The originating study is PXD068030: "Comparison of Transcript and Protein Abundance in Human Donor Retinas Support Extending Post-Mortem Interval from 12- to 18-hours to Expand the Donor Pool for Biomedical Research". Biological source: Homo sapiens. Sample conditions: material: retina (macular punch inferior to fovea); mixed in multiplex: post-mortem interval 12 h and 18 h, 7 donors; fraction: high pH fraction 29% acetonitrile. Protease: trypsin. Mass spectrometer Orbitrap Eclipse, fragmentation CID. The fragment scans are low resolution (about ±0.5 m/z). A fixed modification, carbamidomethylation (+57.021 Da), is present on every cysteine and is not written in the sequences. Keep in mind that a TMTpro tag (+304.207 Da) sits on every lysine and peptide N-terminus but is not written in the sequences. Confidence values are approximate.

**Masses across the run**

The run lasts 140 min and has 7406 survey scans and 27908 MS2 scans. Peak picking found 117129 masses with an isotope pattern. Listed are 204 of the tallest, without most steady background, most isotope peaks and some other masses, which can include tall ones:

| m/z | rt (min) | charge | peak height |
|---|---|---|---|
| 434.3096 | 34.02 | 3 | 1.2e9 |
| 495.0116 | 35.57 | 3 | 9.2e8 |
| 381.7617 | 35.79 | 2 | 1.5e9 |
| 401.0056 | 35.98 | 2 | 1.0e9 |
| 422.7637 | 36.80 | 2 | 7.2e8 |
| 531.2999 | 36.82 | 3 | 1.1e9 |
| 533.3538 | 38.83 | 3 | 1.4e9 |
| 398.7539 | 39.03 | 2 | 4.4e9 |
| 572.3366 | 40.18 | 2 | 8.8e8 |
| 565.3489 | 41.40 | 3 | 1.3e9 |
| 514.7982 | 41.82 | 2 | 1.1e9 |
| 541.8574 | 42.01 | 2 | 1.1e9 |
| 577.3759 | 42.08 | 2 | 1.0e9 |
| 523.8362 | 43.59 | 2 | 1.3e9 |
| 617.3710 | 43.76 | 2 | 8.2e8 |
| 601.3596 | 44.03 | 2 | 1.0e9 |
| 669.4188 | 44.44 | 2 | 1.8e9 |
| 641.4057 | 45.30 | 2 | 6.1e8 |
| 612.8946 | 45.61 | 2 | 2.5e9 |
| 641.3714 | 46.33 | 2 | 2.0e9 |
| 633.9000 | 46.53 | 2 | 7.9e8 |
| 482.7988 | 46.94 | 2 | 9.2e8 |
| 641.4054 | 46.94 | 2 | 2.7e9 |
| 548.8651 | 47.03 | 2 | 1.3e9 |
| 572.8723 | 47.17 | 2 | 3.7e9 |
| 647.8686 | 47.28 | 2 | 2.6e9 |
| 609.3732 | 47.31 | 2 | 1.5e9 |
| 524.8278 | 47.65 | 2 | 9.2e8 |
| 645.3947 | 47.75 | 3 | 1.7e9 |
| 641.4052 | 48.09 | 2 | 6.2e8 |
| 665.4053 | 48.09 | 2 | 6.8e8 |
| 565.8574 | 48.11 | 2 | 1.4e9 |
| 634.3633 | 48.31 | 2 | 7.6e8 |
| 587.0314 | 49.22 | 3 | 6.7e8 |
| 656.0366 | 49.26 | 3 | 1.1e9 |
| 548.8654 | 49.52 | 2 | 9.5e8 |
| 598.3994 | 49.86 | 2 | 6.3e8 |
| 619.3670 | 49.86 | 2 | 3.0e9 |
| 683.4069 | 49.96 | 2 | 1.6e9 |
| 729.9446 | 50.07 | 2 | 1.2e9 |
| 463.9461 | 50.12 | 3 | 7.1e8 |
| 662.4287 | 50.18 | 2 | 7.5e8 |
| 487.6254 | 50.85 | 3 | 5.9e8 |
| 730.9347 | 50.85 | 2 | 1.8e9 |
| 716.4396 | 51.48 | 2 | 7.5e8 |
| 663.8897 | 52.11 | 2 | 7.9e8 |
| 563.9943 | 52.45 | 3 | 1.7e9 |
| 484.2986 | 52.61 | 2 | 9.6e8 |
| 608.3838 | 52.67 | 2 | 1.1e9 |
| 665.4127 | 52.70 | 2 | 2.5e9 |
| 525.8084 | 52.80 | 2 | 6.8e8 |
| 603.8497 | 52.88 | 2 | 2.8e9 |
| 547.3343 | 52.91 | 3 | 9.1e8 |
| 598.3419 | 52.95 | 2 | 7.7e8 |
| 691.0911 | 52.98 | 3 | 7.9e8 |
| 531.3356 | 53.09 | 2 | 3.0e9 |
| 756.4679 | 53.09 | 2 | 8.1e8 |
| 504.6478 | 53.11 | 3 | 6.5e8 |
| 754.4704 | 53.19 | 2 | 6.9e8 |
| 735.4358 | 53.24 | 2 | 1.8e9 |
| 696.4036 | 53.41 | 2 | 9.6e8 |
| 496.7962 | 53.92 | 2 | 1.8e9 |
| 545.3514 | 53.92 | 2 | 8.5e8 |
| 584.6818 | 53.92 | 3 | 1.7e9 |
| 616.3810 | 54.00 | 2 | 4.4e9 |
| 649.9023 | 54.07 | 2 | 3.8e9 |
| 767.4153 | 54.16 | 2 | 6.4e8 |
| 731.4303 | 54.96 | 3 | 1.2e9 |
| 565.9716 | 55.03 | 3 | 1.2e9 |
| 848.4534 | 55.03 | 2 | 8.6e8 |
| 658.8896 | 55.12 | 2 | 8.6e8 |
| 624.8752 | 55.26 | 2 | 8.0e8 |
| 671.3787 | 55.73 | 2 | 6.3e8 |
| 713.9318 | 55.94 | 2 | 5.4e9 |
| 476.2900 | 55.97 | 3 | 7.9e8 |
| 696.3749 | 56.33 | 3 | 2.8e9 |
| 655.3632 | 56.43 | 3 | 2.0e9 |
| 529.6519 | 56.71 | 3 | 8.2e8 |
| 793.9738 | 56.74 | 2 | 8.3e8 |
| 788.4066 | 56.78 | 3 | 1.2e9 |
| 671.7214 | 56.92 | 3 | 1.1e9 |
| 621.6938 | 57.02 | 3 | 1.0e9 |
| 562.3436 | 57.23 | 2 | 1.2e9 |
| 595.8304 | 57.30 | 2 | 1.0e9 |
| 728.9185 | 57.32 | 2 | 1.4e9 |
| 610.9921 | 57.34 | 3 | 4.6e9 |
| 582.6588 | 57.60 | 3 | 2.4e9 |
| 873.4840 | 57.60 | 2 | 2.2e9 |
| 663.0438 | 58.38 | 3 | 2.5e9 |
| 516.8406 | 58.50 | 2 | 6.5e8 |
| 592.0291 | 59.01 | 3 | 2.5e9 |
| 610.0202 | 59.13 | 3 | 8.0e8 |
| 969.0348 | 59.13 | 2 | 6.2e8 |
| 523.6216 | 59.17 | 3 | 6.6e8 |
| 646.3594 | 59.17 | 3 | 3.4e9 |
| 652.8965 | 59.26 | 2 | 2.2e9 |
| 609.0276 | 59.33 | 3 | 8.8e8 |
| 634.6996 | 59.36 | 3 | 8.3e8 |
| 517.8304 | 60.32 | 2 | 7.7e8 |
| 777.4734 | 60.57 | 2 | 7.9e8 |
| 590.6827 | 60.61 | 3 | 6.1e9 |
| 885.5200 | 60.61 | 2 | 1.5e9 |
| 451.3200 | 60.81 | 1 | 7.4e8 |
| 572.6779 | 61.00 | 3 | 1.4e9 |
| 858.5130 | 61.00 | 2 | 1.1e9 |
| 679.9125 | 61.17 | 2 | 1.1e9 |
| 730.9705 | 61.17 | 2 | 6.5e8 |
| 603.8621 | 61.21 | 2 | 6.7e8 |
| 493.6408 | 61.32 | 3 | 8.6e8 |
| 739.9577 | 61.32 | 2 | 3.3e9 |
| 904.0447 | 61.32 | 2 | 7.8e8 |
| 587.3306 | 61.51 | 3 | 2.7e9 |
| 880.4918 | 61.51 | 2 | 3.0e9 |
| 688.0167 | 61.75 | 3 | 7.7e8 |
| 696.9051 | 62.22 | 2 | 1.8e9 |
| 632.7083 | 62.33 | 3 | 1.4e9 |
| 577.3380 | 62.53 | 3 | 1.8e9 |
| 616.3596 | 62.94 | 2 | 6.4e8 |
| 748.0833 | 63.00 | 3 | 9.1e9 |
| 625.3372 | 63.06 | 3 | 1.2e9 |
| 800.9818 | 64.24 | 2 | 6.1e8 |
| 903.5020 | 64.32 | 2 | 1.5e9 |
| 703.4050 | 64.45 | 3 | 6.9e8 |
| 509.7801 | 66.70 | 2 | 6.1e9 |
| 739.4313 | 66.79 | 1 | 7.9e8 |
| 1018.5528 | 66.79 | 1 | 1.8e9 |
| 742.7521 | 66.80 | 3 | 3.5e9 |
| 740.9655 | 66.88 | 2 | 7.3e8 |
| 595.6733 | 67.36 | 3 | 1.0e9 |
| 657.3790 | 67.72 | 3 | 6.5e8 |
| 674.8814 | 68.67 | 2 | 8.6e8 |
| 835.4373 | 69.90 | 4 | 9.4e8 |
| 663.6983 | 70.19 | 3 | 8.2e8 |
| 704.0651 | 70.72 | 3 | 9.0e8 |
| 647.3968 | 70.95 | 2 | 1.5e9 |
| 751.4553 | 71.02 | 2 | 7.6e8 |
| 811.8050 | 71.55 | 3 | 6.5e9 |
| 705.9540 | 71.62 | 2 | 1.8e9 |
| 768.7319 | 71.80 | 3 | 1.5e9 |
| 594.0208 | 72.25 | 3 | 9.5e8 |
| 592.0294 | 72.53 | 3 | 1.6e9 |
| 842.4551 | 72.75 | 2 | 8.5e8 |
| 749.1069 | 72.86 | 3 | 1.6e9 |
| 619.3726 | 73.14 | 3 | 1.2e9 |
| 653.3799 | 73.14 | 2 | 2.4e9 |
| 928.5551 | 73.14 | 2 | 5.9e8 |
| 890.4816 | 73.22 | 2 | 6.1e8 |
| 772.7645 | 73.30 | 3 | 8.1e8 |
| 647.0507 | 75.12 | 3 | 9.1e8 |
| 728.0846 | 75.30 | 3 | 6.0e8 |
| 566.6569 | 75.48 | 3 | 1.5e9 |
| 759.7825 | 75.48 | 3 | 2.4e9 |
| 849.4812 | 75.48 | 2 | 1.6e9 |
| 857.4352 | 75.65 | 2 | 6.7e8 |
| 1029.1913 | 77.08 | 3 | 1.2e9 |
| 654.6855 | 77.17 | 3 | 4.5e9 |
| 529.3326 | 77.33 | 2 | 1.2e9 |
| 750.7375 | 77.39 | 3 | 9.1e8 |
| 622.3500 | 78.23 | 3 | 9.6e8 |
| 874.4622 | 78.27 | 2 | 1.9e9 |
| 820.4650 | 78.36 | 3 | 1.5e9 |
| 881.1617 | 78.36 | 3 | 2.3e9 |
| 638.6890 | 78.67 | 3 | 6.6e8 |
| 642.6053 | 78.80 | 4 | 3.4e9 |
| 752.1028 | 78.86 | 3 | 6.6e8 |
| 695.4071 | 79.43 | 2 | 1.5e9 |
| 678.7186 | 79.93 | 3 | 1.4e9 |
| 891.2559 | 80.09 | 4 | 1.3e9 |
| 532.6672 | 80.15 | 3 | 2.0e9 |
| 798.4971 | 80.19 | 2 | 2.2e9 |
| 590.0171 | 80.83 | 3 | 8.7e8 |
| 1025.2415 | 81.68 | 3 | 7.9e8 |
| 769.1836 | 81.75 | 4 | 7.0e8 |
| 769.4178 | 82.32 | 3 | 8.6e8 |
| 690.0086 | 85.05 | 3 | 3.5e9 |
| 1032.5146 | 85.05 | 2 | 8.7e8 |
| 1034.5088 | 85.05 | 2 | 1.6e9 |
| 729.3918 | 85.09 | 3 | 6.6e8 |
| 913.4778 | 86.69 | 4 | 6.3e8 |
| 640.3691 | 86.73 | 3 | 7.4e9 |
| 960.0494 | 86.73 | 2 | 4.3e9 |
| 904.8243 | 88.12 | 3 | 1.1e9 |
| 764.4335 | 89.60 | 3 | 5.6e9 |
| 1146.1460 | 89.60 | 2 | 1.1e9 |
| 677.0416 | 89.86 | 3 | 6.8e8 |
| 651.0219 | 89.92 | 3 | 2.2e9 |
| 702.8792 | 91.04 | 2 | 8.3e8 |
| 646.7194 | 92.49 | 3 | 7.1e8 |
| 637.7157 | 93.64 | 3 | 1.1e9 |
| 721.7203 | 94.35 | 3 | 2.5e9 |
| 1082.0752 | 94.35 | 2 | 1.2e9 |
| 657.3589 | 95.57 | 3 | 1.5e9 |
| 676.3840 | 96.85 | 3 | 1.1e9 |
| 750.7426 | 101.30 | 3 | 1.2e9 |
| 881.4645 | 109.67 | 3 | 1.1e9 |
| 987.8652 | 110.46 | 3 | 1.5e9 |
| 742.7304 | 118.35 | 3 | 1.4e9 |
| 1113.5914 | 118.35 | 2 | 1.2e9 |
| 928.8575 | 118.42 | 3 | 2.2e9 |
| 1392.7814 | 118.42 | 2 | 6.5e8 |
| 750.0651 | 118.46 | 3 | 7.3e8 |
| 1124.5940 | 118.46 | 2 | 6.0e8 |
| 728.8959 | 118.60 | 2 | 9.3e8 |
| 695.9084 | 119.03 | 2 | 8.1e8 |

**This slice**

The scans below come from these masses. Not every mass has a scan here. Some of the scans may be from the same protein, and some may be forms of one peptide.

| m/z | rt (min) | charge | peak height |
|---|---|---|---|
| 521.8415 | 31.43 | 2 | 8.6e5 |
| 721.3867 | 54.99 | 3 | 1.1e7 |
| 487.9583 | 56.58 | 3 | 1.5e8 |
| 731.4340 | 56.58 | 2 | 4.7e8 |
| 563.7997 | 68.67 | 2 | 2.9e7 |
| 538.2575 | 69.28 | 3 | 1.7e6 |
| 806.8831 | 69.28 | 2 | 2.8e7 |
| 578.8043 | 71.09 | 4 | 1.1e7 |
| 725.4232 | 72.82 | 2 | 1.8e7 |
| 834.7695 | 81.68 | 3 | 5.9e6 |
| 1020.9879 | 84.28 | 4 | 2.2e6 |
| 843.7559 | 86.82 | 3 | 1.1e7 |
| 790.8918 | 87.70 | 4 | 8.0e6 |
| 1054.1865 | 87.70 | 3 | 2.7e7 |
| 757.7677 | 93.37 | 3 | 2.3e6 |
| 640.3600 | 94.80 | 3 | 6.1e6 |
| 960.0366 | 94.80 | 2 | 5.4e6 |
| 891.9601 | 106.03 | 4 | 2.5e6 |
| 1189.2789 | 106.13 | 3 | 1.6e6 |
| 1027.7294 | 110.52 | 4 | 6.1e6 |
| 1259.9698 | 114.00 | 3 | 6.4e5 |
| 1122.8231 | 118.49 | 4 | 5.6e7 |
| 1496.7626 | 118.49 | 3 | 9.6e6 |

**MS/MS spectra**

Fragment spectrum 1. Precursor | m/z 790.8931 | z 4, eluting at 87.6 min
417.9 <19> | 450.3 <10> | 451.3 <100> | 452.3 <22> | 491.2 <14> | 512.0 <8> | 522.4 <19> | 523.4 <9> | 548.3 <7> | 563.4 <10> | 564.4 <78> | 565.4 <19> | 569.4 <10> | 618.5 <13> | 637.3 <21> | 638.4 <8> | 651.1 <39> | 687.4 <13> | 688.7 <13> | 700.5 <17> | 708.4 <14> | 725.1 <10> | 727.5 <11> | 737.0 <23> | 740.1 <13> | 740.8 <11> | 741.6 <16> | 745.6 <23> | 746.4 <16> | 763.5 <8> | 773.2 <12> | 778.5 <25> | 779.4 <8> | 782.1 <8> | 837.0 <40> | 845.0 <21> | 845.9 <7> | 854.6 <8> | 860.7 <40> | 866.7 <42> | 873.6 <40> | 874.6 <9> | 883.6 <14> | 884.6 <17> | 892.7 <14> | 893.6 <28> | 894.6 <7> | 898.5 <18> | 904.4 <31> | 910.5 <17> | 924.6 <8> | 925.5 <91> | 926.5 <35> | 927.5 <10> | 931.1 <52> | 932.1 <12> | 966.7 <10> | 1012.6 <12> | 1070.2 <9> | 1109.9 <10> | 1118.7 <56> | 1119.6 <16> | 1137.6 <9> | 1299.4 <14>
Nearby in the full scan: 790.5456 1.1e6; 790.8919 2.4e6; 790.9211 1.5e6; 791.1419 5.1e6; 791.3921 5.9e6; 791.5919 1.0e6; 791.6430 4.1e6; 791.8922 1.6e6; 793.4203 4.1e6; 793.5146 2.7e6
Best hit: LSICFPDYDGPNTYEDAGNYIK
Chance of being right: 99%
Alternative assignments: none in contention
From: Guanine nucleotide-binding protein G(t) subunit alpha-1 (GNAT1, P11488)
Assignments:
y1 451.3
y2 564.4
y3 727.5
y5 898.5
y12++ 845.0
y13++ 873.6
y14++ 931.1
y15++ 1012.6
y16++ 1070.2
y17++ 1118.7
b3 618.5
b4 778.5
b5 925.5
b6++ 512.0
b7 1137.6
b8++ 651.1
b20++ 1299.4
y1 M+1 452.3
y2 M+1 565.4
b4 M+1 779.4
b5 M+1 926.5

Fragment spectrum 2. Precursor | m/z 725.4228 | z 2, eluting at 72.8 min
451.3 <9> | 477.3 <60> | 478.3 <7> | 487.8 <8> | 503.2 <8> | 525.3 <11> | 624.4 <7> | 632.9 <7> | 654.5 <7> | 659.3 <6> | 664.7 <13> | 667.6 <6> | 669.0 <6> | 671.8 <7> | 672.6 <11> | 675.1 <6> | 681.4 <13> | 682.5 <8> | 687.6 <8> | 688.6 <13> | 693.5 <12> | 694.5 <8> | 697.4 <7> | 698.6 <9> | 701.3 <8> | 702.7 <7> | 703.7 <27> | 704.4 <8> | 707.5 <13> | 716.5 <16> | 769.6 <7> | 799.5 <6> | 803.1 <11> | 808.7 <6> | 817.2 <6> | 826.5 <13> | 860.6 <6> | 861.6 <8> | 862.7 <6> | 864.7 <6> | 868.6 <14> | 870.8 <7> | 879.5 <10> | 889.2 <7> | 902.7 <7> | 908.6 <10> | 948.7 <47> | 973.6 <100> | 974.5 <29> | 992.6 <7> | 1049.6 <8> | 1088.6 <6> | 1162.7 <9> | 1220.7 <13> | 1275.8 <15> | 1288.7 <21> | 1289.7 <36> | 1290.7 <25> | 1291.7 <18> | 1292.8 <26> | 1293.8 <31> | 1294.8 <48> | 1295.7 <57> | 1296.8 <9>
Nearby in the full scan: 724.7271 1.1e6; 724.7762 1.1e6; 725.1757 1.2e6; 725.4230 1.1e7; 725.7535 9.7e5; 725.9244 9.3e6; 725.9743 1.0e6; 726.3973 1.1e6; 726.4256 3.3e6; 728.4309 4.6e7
Best hit: GDFGPTLGLLR
Chance of being right: 99%
Alternative assignments: none in contention
From: Myocyte-specific enhancer factor 2D (MEF2D, Q14814)
Assignments:
y7 769.6
y8 826.5
y9 973.6
y9++ 487.8
y10 1088.6
b2 477.3
b3 624.4
b4 681.4
b6 879.5
b7 992.6
b8 1049.6
b9 1162.7
b10 1275.8
y6-H2O 654.5
b6-H2O 861.6
prec-H2O++ 716.5
b2 M+1 478.3

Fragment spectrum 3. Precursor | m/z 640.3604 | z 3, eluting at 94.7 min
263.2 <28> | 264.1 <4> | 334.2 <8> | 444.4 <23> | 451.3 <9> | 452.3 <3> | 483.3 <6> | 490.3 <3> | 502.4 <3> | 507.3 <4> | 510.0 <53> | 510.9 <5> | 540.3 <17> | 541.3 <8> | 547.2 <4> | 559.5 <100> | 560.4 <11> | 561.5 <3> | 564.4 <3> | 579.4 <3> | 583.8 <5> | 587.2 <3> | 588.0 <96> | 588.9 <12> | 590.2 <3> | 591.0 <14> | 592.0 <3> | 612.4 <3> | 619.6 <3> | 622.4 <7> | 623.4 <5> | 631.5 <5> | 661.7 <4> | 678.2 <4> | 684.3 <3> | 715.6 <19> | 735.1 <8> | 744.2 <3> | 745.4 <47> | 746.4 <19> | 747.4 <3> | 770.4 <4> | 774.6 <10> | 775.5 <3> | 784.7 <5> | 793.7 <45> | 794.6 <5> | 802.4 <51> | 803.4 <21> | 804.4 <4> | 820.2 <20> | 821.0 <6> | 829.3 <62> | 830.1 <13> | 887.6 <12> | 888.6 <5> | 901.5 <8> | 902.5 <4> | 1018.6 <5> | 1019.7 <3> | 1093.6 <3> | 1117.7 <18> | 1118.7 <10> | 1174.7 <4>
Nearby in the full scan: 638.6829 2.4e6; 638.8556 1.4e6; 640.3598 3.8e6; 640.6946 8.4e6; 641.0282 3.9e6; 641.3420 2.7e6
Best hit: ATTPVIMVGPGTGVAPF
Chance of being right: 99%
Alternative assignments: none in contention
From: NADPH--cytochrome P450 reductase (POR, P16435)
Assignments:
y2 263.2
y3 334.2
y5 490.3
y8 745.4
y9 802.4
y10 901.5
b5 774.6
b6 887.6
b6++ 444.4
b7 1018.6
b7++ 510.0
b8 1117.7
b8++ 559.5
b9 1174.7
b9++ 588.0
b12++ 715.6
b14++ 793.7
b15++ 829.3
b15-H2O++ 820.2
y8 M+1 746.4
b5 M+1 775.5
y9 M+1 803.4
b6 M+1 888.6
y10 M+1 902.5
b7 M+1 1019.7
b8 M+1 1118.7

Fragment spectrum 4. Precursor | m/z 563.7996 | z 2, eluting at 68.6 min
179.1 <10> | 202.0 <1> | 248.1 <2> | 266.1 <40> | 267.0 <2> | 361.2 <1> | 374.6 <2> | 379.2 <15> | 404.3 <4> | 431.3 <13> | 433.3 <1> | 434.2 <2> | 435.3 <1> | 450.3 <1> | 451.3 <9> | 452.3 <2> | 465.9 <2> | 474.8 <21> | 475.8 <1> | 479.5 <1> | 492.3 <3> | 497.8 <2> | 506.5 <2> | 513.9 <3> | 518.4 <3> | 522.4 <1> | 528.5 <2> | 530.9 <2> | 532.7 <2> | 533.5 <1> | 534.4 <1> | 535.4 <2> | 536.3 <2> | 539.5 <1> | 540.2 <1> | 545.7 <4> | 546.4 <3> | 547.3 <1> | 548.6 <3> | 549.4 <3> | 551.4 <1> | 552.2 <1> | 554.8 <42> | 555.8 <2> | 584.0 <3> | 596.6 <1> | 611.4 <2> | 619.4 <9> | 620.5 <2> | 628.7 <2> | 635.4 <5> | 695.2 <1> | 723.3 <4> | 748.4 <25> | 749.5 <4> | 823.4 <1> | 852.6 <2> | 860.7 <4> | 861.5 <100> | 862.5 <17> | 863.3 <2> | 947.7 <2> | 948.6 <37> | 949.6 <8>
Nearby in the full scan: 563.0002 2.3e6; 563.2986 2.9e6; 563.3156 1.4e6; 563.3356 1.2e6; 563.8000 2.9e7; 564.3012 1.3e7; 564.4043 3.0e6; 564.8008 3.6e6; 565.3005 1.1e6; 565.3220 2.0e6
Best hit: VCALLSC
Chance of being right: 98%
Alternative assignments: none in contention
From: Aldo-keto reductase family 1 member B1 (AKR1B1, P15121)
Assignments:
y1 179.1
y2 266.1
y3 379.2
y4 492.3
y6 723.3
b1 404.3
b3 635.4
b4 748.4
b5 861.5
b6 948.6
b2-H2O 546.4
a2 536.3
prec-H2O++ 554.8
b2-H2O M+1 547.3
b4 M+1 749.5
b5 M+1 862.5
b6 M+1 949.6

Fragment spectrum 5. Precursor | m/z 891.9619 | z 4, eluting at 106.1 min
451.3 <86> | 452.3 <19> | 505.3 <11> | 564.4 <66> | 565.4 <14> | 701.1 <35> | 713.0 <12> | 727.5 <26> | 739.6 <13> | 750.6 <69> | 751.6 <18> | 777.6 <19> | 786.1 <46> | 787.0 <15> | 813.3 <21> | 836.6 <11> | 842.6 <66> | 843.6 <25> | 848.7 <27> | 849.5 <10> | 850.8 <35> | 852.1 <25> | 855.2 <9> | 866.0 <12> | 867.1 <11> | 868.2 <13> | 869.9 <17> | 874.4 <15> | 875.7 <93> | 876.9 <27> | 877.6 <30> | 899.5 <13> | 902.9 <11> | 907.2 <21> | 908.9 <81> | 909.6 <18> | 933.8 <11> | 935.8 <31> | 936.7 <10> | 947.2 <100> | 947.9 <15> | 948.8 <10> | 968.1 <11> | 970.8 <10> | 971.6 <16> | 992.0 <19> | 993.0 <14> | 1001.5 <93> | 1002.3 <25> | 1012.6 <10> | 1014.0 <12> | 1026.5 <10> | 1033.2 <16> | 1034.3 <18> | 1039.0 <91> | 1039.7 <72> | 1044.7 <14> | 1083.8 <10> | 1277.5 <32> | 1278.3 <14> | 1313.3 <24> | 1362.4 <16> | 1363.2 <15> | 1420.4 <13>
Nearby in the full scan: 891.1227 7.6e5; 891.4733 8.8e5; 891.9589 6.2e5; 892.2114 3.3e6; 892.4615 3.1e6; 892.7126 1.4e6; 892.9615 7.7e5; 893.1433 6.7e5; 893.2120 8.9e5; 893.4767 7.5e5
Best hit: DVQNTFYDIVAELGAM[Oxidation]EHAQAVDYIK
Chance of being right: 99%
Alternative assignments: none in contention
From: NADPH--cytochrome P450 reductase (POR, P16435)
Assignments:
y1 451.3
y2 564.4
y3 727.5
y4 842.6
y6 1012.6
y10++ 739.6
y12++ 848.7
y14++ 933.8
b9++ 701.1
b10++ 750.6
b13++ 907.2
b16++ 1044.7
b20++ 1277.5
b22++ 1362.4
b14++ or y22+++ 935.8
y1 M+1 452.3
y2 M+1 565.4
y4 M+1 843.6

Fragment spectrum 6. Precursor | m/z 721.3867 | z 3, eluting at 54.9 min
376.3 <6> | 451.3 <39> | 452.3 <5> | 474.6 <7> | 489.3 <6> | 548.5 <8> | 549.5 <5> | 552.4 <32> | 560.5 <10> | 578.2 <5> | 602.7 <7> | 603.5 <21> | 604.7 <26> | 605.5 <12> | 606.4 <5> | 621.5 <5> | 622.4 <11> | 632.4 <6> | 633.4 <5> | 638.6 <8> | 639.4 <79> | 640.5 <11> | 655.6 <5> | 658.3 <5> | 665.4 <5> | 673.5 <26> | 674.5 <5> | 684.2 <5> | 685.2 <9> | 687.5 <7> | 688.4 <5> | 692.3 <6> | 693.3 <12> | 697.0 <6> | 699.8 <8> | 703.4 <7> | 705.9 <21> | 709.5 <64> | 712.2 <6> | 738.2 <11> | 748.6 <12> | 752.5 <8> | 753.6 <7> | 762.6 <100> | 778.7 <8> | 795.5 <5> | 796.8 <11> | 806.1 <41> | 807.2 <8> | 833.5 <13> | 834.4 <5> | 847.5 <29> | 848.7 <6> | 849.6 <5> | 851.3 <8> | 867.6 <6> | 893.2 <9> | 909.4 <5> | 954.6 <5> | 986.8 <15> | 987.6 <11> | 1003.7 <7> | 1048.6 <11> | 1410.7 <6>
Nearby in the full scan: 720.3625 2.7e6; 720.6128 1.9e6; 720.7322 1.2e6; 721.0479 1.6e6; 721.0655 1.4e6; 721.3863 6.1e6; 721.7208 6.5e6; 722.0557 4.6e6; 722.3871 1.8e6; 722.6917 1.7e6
Best hit: ALAICSQCSDISTK
Chance of being right: 99%
Alternative assignments: none in contention
From: RNA-binding protein RO60 (RO60, P10155)
Assignments:
y1 451.3
y2 552.4
y3 639.4
y4 752.5
y5 867.6
y6 954.6
y9++ 665.4
b1 376.3
b2 489.3
b3 560.5
b4 673.5
b5 833.5
b7 1048.6
b8++ 604.7
b10 1410.7
b10++ 705.9
b11++ 762.6
b12++ 806.1
y3-H2O 621.5
b10-H2O++ 697.0
b13-H2O++ 847.5
y1 M+1 452.3
y3 M+1 640.5
b4 M+1 674.5
b5 M+1 834.4

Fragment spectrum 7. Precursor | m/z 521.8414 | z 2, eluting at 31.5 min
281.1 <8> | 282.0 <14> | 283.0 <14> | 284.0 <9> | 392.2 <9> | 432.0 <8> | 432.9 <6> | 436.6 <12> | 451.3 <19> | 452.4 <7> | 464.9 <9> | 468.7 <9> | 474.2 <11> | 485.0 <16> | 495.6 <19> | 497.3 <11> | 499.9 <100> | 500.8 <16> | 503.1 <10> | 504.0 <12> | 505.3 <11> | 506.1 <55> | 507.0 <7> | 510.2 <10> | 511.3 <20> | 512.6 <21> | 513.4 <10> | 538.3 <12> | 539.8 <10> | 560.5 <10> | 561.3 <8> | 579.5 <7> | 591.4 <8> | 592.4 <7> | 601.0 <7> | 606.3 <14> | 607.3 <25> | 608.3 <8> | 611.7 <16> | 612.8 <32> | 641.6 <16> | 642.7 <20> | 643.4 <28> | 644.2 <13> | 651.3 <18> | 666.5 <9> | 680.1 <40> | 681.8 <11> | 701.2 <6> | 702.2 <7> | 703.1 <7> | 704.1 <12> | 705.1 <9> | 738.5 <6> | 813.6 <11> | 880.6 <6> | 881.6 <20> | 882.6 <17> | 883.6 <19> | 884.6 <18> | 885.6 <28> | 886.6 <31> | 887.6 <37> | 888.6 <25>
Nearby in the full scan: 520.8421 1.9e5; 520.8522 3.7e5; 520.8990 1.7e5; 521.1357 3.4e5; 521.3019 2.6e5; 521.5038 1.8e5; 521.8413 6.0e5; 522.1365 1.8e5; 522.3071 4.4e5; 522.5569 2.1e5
Best hit: no peptide assigned

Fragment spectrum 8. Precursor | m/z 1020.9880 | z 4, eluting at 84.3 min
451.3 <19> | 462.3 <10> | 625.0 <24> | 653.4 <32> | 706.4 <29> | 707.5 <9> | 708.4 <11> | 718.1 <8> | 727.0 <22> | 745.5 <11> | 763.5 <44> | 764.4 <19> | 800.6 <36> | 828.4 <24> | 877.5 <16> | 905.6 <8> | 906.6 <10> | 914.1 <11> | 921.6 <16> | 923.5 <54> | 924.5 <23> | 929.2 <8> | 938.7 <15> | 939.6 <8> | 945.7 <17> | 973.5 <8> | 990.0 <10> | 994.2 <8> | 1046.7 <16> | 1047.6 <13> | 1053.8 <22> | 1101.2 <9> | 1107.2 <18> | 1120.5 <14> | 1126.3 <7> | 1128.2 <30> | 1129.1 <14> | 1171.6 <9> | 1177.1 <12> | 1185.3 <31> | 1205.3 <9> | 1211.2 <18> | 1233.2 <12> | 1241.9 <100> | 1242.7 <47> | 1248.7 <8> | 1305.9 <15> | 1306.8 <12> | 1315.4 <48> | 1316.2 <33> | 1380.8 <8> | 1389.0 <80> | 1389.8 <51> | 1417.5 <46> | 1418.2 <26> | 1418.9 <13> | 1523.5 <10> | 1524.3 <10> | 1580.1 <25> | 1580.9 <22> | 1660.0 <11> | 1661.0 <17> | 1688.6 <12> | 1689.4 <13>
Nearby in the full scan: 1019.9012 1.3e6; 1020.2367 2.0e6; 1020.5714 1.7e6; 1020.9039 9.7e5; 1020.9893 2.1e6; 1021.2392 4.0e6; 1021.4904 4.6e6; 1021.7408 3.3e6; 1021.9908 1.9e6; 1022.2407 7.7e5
Best hit: LFPNSLDQTDMHGDSEYNIM[Oxidation]FGPDICGPGTK
Chance of being right: 90%
Alternative assignments: none in contention
From: Calreticulin (CALR, P27797)
Assignments:
y1 451.3
y4 706.4
y5 763.5
y6 923.5
y6++ 462.3
y9 1248.7
y9++ 625.0
y10++ 653.4
y11++ 727.0
y12++ 800.6
y14++ 914.1
b14++ 938.7
b16++ 1046.7
b17++ 1128.2
b18++ 1185.3
b19++ 1241.9
b20++ 1315.4
b21++ 1389.0
b22++ 1417.5
b24++ 1523.5
b25++ 1580.1
b26++ 1660.0
b27++ 1688.6
y5-H2O 745.5
y6-H2O 905.6
y6-NH3 906.6
y10 or b20-H2O++ 1305.9
y4 M+1 707.5
y5 M+1 764.4
y6 M+1 924.5

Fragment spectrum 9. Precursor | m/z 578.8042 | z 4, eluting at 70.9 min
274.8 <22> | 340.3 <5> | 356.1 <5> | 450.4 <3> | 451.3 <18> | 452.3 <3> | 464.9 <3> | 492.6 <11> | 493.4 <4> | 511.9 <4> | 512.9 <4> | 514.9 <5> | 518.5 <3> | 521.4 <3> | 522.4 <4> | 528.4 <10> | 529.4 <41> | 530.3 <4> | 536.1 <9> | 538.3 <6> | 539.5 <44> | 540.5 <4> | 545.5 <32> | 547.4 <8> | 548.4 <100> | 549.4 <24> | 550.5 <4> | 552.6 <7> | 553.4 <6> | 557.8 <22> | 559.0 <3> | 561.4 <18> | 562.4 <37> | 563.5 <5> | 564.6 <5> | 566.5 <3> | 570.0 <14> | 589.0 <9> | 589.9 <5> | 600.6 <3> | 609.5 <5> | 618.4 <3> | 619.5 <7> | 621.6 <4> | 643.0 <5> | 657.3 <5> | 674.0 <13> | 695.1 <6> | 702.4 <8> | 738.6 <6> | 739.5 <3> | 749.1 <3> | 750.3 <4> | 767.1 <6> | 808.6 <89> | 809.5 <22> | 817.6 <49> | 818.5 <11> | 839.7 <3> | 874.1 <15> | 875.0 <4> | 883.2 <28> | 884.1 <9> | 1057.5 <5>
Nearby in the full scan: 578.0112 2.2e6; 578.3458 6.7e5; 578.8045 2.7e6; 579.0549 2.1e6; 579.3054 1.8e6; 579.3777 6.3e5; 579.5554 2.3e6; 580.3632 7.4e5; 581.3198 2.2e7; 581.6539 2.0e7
Best hit: LMHMADTIEEGTMPK
Chance of being right: 99%
Alternative assignments: none in contention
From: Guanine nucleotide-binding protein G(t) subunit alpha-1 (GNAT1, P11488)
Assignments:
y1 451.3
y2 548.4
y2++ 274.8
b8++ 609.5
b9++ 674.0
b10++ 738.6
b11++ 767.1
b13++ 883.2
y7-H2O++ 539.5
b12-H2O++ 808.6
a2 521.4
b12++ or b4 817.6
y1 M+1 452.3

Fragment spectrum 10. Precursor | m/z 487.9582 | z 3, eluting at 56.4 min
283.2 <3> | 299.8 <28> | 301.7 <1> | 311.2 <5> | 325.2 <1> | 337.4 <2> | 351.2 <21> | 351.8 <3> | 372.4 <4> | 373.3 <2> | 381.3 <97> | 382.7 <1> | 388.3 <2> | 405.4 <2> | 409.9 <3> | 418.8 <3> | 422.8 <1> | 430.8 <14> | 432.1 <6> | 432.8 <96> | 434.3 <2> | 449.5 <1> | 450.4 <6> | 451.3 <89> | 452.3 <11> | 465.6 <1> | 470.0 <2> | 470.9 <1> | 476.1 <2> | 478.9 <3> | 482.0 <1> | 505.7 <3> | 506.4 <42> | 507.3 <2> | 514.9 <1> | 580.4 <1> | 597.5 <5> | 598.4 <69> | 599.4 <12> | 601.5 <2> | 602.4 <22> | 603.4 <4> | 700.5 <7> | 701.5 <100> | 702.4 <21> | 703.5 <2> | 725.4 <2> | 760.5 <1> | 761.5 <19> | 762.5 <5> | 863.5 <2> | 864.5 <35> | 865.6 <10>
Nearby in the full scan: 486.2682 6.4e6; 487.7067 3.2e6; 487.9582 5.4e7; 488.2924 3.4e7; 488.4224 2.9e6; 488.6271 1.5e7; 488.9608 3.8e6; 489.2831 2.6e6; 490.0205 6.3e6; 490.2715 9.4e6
Best hit: EPAVYFK
Chance of being right: 99%
Alternative assignments: none in contention
From: Calreticulin (CALR, P27797)
Assignments:
y1 451.3
y2 598.4
y2++ 299.8
y3 761.5
y3++ 381.3
y4++ 430.8
b3 602.4
b4 701.5
b4++ 351.2
b5 864.5
b5++ 432.8
b6++ 506.4
y1 M+1 452.3
y2 M+1 599.4
b3 M+1 603.4
b4 M+1 702.4
y3 M+1 762.5
b5 M+1 865.6

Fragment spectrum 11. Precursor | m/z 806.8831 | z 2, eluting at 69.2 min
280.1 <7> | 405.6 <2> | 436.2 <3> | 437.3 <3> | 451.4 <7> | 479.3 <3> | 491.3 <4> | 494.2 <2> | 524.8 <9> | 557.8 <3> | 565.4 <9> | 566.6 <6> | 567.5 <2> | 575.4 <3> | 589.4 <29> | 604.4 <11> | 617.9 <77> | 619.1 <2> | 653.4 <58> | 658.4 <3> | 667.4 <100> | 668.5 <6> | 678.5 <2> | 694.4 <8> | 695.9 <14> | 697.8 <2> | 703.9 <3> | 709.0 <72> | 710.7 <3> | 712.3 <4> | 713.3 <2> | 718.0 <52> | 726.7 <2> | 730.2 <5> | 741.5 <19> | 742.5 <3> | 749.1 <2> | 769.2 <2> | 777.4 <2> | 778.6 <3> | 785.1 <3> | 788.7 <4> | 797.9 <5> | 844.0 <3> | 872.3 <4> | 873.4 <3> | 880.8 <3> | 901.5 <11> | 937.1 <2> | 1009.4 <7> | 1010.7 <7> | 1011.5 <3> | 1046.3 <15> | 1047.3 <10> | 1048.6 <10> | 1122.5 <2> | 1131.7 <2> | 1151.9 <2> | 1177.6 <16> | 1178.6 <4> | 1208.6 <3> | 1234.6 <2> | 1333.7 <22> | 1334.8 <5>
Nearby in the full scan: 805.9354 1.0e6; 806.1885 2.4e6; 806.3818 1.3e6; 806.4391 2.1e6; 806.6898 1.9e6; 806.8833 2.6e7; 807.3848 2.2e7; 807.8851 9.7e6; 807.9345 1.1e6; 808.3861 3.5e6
Best hit: WIHCFEGVTC
Chance of being right: 99%
Alternative assignments: none in contention
From: Guanine nucleotide-binding protein G(t) subunit alpha-1 (GNAT1, P11488) (or a close relative)
Assignments:
y2 280.1
y4 436.2
y5 565.4
y6 712.3
y7 872.3
y8 1009.4
y9 1122.5
b1 491.3
b2 604.4
b3 741.5
b4 901.5
b5 1048.6
b5++ 524.8
b6 1177.6
b6++ 589.4
b7 1234.6
b7++ 617.9
b8 1333.7
b8++ 667.4
b9++ 718.0
b9-H2O++ 709.0
prec-H2O++ 797.9
y6 M+1 713.3
b3 M+1 742.5
b6 M+1 1178.6
b8 M+1 1334.8

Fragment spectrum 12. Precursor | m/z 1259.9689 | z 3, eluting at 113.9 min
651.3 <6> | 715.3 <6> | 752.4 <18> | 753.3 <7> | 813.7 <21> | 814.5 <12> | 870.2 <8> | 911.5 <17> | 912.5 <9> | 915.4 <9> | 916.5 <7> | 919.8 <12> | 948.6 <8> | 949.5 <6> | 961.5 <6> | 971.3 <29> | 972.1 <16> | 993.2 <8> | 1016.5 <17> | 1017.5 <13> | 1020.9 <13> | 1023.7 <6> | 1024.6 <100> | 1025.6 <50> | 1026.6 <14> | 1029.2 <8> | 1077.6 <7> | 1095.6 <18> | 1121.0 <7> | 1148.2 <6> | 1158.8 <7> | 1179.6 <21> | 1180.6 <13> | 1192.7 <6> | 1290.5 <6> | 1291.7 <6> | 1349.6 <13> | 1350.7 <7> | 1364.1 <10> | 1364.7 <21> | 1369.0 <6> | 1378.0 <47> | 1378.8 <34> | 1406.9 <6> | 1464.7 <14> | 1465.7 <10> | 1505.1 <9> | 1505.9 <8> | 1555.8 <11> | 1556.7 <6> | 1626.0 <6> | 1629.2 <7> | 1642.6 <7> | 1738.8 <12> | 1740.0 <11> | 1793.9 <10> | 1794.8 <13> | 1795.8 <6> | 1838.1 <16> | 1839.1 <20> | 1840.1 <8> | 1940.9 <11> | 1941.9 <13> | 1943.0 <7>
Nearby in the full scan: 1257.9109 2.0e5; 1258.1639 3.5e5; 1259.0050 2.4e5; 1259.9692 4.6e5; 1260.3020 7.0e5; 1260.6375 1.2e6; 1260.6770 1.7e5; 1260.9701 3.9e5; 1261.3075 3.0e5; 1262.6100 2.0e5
Best hit: IATSAYIPLNNYLVFN[Deamidated]DVDGLYTYTFEAER
Chance of being right: 75%
Alternative assignments: none in contention
From: NEDD8-activating enzyme E1 catalytic subunit (UBA3, Q8TBC4), if the peptide is right
Assignments:
y5 651.3
y6 752.4
y7 915.4
y8 1016.5
y9 1179.6
y11 1349.6
y12 1464.7
y15 1793.9
y16 1940.9
y16++ 971.3
y17++ 1020.9
y19++ 1158.8
y23++ 1378.0
b6 911.5
b7 1024.6
b12 1626.0
b13++ 870.2
b14 1838.1
b14++ 919.8
b15++ 993.2
b24-H2O++ 1505.1
b25-H2O++ or b25-NH3++ 1555.8
y6 M+1 753.3
b6 M+1 912.5
y8 M+1 1017.5
b7 M+1 1025.6
y9 M+1 1180.6
y11 M+1 1350.7
y12 M+1 1465.7
y15 M+1 1794.8
b14 M+1 1839.1
y16 M+1 1941.9

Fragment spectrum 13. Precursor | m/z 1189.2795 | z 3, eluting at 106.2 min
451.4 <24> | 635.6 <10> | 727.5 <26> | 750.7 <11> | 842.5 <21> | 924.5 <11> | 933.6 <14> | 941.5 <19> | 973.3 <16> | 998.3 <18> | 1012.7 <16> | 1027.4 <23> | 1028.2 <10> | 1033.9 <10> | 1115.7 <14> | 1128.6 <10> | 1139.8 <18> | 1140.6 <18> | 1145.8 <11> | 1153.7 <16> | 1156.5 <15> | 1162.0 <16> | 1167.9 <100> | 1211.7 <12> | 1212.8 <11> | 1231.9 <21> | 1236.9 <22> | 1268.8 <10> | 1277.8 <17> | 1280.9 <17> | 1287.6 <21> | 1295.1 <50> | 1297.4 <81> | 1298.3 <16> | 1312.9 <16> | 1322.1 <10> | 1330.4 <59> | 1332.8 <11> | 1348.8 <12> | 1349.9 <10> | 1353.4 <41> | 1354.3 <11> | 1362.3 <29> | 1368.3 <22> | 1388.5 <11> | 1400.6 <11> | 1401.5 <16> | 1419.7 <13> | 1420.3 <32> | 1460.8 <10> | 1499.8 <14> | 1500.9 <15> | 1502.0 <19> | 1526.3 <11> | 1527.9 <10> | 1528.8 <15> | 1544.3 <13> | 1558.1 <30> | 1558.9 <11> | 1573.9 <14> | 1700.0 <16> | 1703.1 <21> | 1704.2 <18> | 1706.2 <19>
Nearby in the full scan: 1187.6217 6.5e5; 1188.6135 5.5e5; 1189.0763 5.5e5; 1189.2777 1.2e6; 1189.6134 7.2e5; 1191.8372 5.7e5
Best hit: DVQNTFYDIVAELGAM[Oxidation]EHAQAVDYIK via the M+1 peak
Chance of being right: 99%
Alternative assignments: none in contention
From: NADPH--cytochrome P450 reductase (POR, P16435)
Assignments:
y1 451.4
y3 727.5
y4 842.5
y5 941.5
y6 1012.7
y7 1140.6
y8 1211.7
y9 1348.8
y14++ 933.6
y15++ 998.3
y18++ 1139.8
b8 1287.6
b9 1400.6
b10 1499.8
b12 1700.0
b21++ 1312.9
b22++ 1362.3
b23++ 1419.7
b25++ 1558.1
y10-NH3 1460.8
b22-H2O++ 1353.4
y14-H2O++ or y5-NH3 924.5
y9 M+1 1349.9

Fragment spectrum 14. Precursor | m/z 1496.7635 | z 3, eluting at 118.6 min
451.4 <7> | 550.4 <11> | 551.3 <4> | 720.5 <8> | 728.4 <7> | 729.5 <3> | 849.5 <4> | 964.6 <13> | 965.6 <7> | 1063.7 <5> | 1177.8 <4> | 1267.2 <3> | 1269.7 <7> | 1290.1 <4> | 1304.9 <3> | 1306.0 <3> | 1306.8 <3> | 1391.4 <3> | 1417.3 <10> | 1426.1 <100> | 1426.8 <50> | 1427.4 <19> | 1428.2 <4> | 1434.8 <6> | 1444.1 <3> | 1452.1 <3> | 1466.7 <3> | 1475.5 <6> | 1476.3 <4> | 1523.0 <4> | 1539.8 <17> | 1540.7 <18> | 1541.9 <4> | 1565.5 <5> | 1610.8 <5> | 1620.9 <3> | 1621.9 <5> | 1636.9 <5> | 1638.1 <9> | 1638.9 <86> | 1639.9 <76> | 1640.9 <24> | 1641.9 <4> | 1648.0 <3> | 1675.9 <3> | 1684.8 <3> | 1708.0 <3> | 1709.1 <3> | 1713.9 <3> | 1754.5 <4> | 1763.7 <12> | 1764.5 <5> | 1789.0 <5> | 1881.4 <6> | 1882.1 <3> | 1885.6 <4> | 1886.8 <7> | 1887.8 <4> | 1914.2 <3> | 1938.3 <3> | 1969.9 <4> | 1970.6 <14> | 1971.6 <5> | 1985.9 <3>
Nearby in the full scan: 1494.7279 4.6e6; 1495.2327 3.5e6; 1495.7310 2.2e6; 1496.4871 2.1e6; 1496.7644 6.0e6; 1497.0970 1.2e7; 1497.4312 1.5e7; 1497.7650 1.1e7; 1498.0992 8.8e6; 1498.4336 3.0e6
Best hit: EFFPLDESGNVVPSDTNILDTWAAMEELVDEGLVK
Chance of being right: 90%
Alternative assignments: none in contention
From: Aldo-keto reductase family 1 member B1 (AKR1B1, P15121)
Assignments:
y1 451.4
y2 550.4
y4 720.5
y5 849.5
y6 964.6
y7 1063.7
y10 1434.8
y12 1636.9
y13 1708.0
y23++ 1426.1
y24++ 1475.5
b3 728.4
b8 1269.7
b11 1539.8
b12 1638.9
b22++ 1391.4
b23++ 1426.8
y20-H2O++ 1267.2
b12-H2O 1620.9
b12-NH3 1621.9
b27-H2O++ 1648.0
y2 M+1 551.3
b3 M+1 729.5
y6 M+1 965.6
b11 M+1 1540.7
b12 M+1 1639.9
y13 M+1 1709.1

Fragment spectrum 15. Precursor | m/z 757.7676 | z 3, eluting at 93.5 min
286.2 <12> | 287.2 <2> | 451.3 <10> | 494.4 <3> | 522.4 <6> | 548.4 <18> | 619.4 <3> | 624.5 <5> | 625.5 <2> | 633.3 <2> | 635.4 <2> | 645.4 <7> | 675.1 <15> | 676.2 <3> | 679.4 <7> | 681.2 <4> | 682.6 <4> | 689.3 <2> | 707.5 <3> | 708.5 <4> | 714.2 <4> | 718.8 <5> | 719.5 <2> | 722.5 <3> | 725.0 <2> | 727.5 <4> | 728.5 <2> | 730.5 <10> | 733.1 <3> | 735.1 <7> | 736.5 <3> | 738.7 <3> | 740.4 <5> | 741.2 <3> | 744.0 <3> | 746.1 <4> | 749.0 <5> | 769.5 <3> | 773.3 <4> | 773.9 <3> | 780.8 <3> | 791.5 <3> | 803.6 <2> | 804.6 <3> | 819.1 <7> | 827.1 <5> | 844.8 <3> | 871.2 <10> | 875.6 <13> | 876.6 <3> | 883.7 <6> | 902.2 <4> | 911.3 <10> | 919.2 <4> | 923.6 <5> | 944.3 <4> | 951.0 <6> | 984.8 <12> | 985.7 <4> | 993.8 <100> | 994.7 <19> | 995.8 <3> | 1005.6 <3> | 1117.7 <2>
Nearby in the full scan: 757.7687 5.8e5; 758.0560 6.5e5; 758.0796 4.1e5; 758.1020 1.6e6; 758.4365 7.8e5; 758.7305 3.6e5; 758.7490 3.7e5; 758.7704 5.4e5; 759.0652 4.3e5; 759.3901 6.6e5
Best hit: unidentified

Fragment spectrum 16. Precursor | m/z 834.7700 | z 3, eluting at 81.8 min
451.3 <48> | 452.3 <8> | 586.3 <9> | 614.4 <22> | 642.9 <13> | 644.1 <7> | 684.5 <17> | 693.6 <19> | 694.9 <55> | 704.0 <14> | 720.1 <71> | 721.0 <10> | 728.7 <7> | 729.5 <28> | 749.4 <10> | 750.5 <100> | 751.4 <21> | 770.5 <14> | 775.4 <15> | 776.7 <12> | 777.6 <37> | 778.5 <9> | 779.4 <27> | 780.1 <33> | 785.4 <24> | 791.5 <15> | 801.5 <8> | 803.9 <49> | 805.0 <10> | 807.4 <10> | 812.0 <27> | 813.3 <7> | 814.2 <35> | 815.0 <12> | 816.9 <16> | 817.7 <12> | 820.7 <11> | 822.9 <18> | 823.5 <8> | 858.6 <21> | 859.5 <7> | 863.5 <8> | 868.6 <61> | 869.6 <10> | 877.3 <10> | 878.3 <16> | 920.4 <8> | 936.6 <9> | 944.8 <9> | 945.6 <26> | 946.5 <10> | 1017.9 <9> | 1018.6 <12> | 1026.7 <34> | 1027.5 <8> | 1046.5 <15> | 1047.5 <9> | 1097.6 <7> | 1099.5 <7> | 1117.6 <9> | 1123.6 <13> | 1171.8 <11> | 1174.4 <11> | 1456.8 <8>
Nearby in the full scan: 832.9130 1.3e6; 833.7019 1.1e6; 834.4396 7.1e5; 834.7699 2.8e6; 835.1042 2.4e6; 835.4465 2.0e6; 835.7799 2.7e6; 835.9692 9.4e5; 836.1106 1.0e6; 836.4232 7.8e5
Best hit: MATYLTGELTATSEDYK
Chance of being right: 99%
Alternative assignments: none in contention
From: Biogenesis of lysosome-related organelles complex 1 subunit 2 (BLOC1S2, Q6QNY1)
Assignments:
y1 451.3
y2 614.4
y3 729.5
y4 858.6
y5 945.6
y6 1046.5
y7 1117.6
b8 1171.8
b8++ 586.3
b9++ 642.9
b10++ 693.6
b11 1456.8
b12++ 779.4
b13++ 822.9
b16++ 1026.7
y7-H2O 1099.5
y11-H2O++ 750.5
b10-H2O++ 684.5
b11-H2O++ 720.1
b12-H2O++ 770.5
b13-H2O++ 814.2
y1 M+1 452.3
y4 M+1 859.5
y5 M+1 946.5
y6 M+1 1047.5

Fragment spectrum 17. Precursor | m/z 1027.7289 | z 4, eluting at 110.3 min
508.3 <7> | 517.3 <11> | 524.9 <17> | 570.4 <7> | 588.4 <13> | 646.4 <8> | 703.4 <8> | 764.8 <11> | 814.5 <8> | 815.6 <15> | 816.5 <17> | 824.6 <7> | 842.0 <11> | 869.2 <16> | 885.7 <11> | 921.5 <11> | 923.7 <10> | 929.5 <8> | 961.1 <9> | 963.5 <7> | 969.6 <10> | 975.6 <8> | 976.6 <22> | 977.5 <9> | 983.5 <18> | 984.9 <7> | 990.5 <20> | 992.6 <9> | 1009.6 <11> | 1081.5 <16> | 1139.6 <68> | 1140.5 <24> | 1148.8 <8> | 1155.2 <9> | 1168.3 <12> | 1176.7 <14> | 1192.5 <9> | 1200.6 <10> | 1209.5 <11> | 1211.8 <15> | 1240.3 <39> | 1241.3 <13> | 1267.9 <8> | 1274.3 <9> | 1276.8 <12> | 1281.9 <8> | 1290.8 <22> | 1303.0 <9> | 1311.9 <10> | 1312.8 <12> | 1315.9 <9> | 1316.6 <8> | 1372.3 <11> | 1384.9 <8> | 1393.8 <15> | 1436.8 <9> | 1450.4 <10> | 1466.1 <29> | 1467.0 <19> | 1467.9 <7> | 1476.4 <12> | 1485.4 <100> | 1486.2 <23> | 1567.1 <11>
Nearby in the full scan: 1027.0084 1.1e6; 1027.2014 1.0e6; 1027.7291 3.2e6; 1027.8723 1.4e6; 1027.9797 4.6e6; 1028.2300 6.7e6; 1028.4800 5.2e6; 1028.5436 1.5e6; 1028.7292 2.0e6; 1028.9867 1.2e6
Best hit: SPLTICYPEYTGSNTYEEAAAYIQCQFEDLNR
Chance of being right: 99%
Alternative assignments: none in contention
From: Guanine nucleotide-binding protein G(i) subunit alpha-3 (GNAI3, P08754)
Assignments:
y4 517.3
y5 646.4
y7 921.5
y8 1081.5
y9 1209.5
y13++ 814.5
y19++ 1168.3
y20++ 1211.8
y21++ 1240.3
y22++ 1290.8
y23++ 1372.3
y24++ 1436.8
y25++ 1485.4
b4 703.4
b5 816.5
b6 976.6
b7 1139.6
b7++ 570.4
b20++ 1276.8
b22++ 1393.8
b23++ 1450.4
y9-NH3 1192.5
b22-H2O++ 1384.9
b6 M+1 977.5
b7 M+1 1140.5

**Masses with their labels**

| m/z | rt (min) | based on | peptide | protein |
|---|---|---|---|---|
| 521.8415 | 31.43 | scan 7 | unlabelled | - |
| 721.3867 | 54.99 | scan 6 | ALAICSQCSDISTK | RO60 |
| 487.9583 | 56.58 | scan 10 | EPAVYFK | CALR |
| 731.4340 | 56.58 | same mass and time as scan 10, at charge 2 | EPAVYFK | CALR |
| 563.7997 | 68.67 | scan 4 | VCALLSC | AKR1B1 |
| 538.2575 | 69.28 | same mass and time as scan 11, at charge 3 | WIHCFEGVTC | GNAT1 (or a close relative) |
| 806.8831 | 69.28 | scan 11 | WIHCFEGVTC | GNAT1 (or a close relative) |
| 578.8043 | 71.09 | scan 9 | LMHMADTIEEGTMPK | GNAT1 |
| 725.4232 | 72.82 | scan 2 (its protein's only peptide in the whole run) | GDFGPTLGLLR | MEF2D (rests on one peptide) |
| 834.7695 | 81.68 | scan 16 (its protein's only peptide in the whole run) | MATYLTGELTATSEDYK | BLOC1S2 (rests on one peptide) |
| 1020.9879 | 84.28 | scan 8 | LFPNSLDQTDMHGDSEYNIM[Oxidation]FGPDICGPGTK | CALR |
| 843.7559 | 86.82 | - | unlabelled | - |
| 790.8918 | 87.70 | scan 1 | LSICFPDYDGPNTYEDAGNYIK | GNAT1 |
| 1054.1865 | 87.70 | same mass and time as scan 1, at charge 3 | LSICFPDYDGPNTYEDAGNYIK | GNAT1 |
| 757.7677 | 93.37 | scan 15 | unlabelled | - |
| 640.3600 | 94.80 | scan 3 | ATTPVIMVGPGTGVAPF | POR |
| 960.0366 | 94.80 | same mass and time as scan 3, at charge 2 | ATTPVIMVGPGTGVAPF | POR |
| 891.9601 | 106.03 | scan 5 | DVQNTFYDIVAELGAM[Oxidation]EHAQAVDYIK | POR |
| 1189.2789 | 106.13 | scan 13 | DVQNTFYDIVAELGAM[Oxidation]EHAQAVDYIK via the M+1 peak | POR |
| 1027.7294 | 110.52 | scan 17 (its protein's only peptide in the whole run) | SPLTICYPEYTGSNTYEEAAAYIQCQFEDLNR | GNAI3 (rests on one peptide) |
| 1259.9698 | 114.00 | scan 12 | IATSAYIPLNNYLVFN[Deamidated]DVDGLYTYTFEAER (uncertain) | UBA3, if the peptide is right |
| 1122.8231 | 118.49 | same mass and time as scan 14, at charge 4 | EFFPLDESGNVVPSDTNILDTWAAMEELVDEGLVK | AKR1B1 |
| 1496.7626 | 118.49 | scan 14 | EFFPLDESGNVVPSDTNILDTWAAMEELVDEGLVK | AKR1B1 |

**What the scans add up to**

- Scans 1, 9 and 11: 3 peptides of Guanine nucleotide-binding protein G(t) subunit alpha-1 (GNAT1, P11488). These scans cover residues 103-117, 207-216 and 279-300 of its 350 residues. 1 of the peptides could also come from a close relative.
- Scans 3, 5 and 13: 2 peptides of NADPH--cytochrome P450 reductase (POR, P16435). These scans cover residues 524-540 and 638-663 of its 677 residues.
- Scans 4 and 14: 2 peptides of Aldo-keto reductase family 1 member B1 (AKR1B1, P15121). These scans cover residues 121-155 and 298-304 of its 316 residues.
- Scans 8 and 10: 2 peptides of Calreticulin (CALR, P27797). These scans cover residues 18-24 and 112-142 of its 417 residues.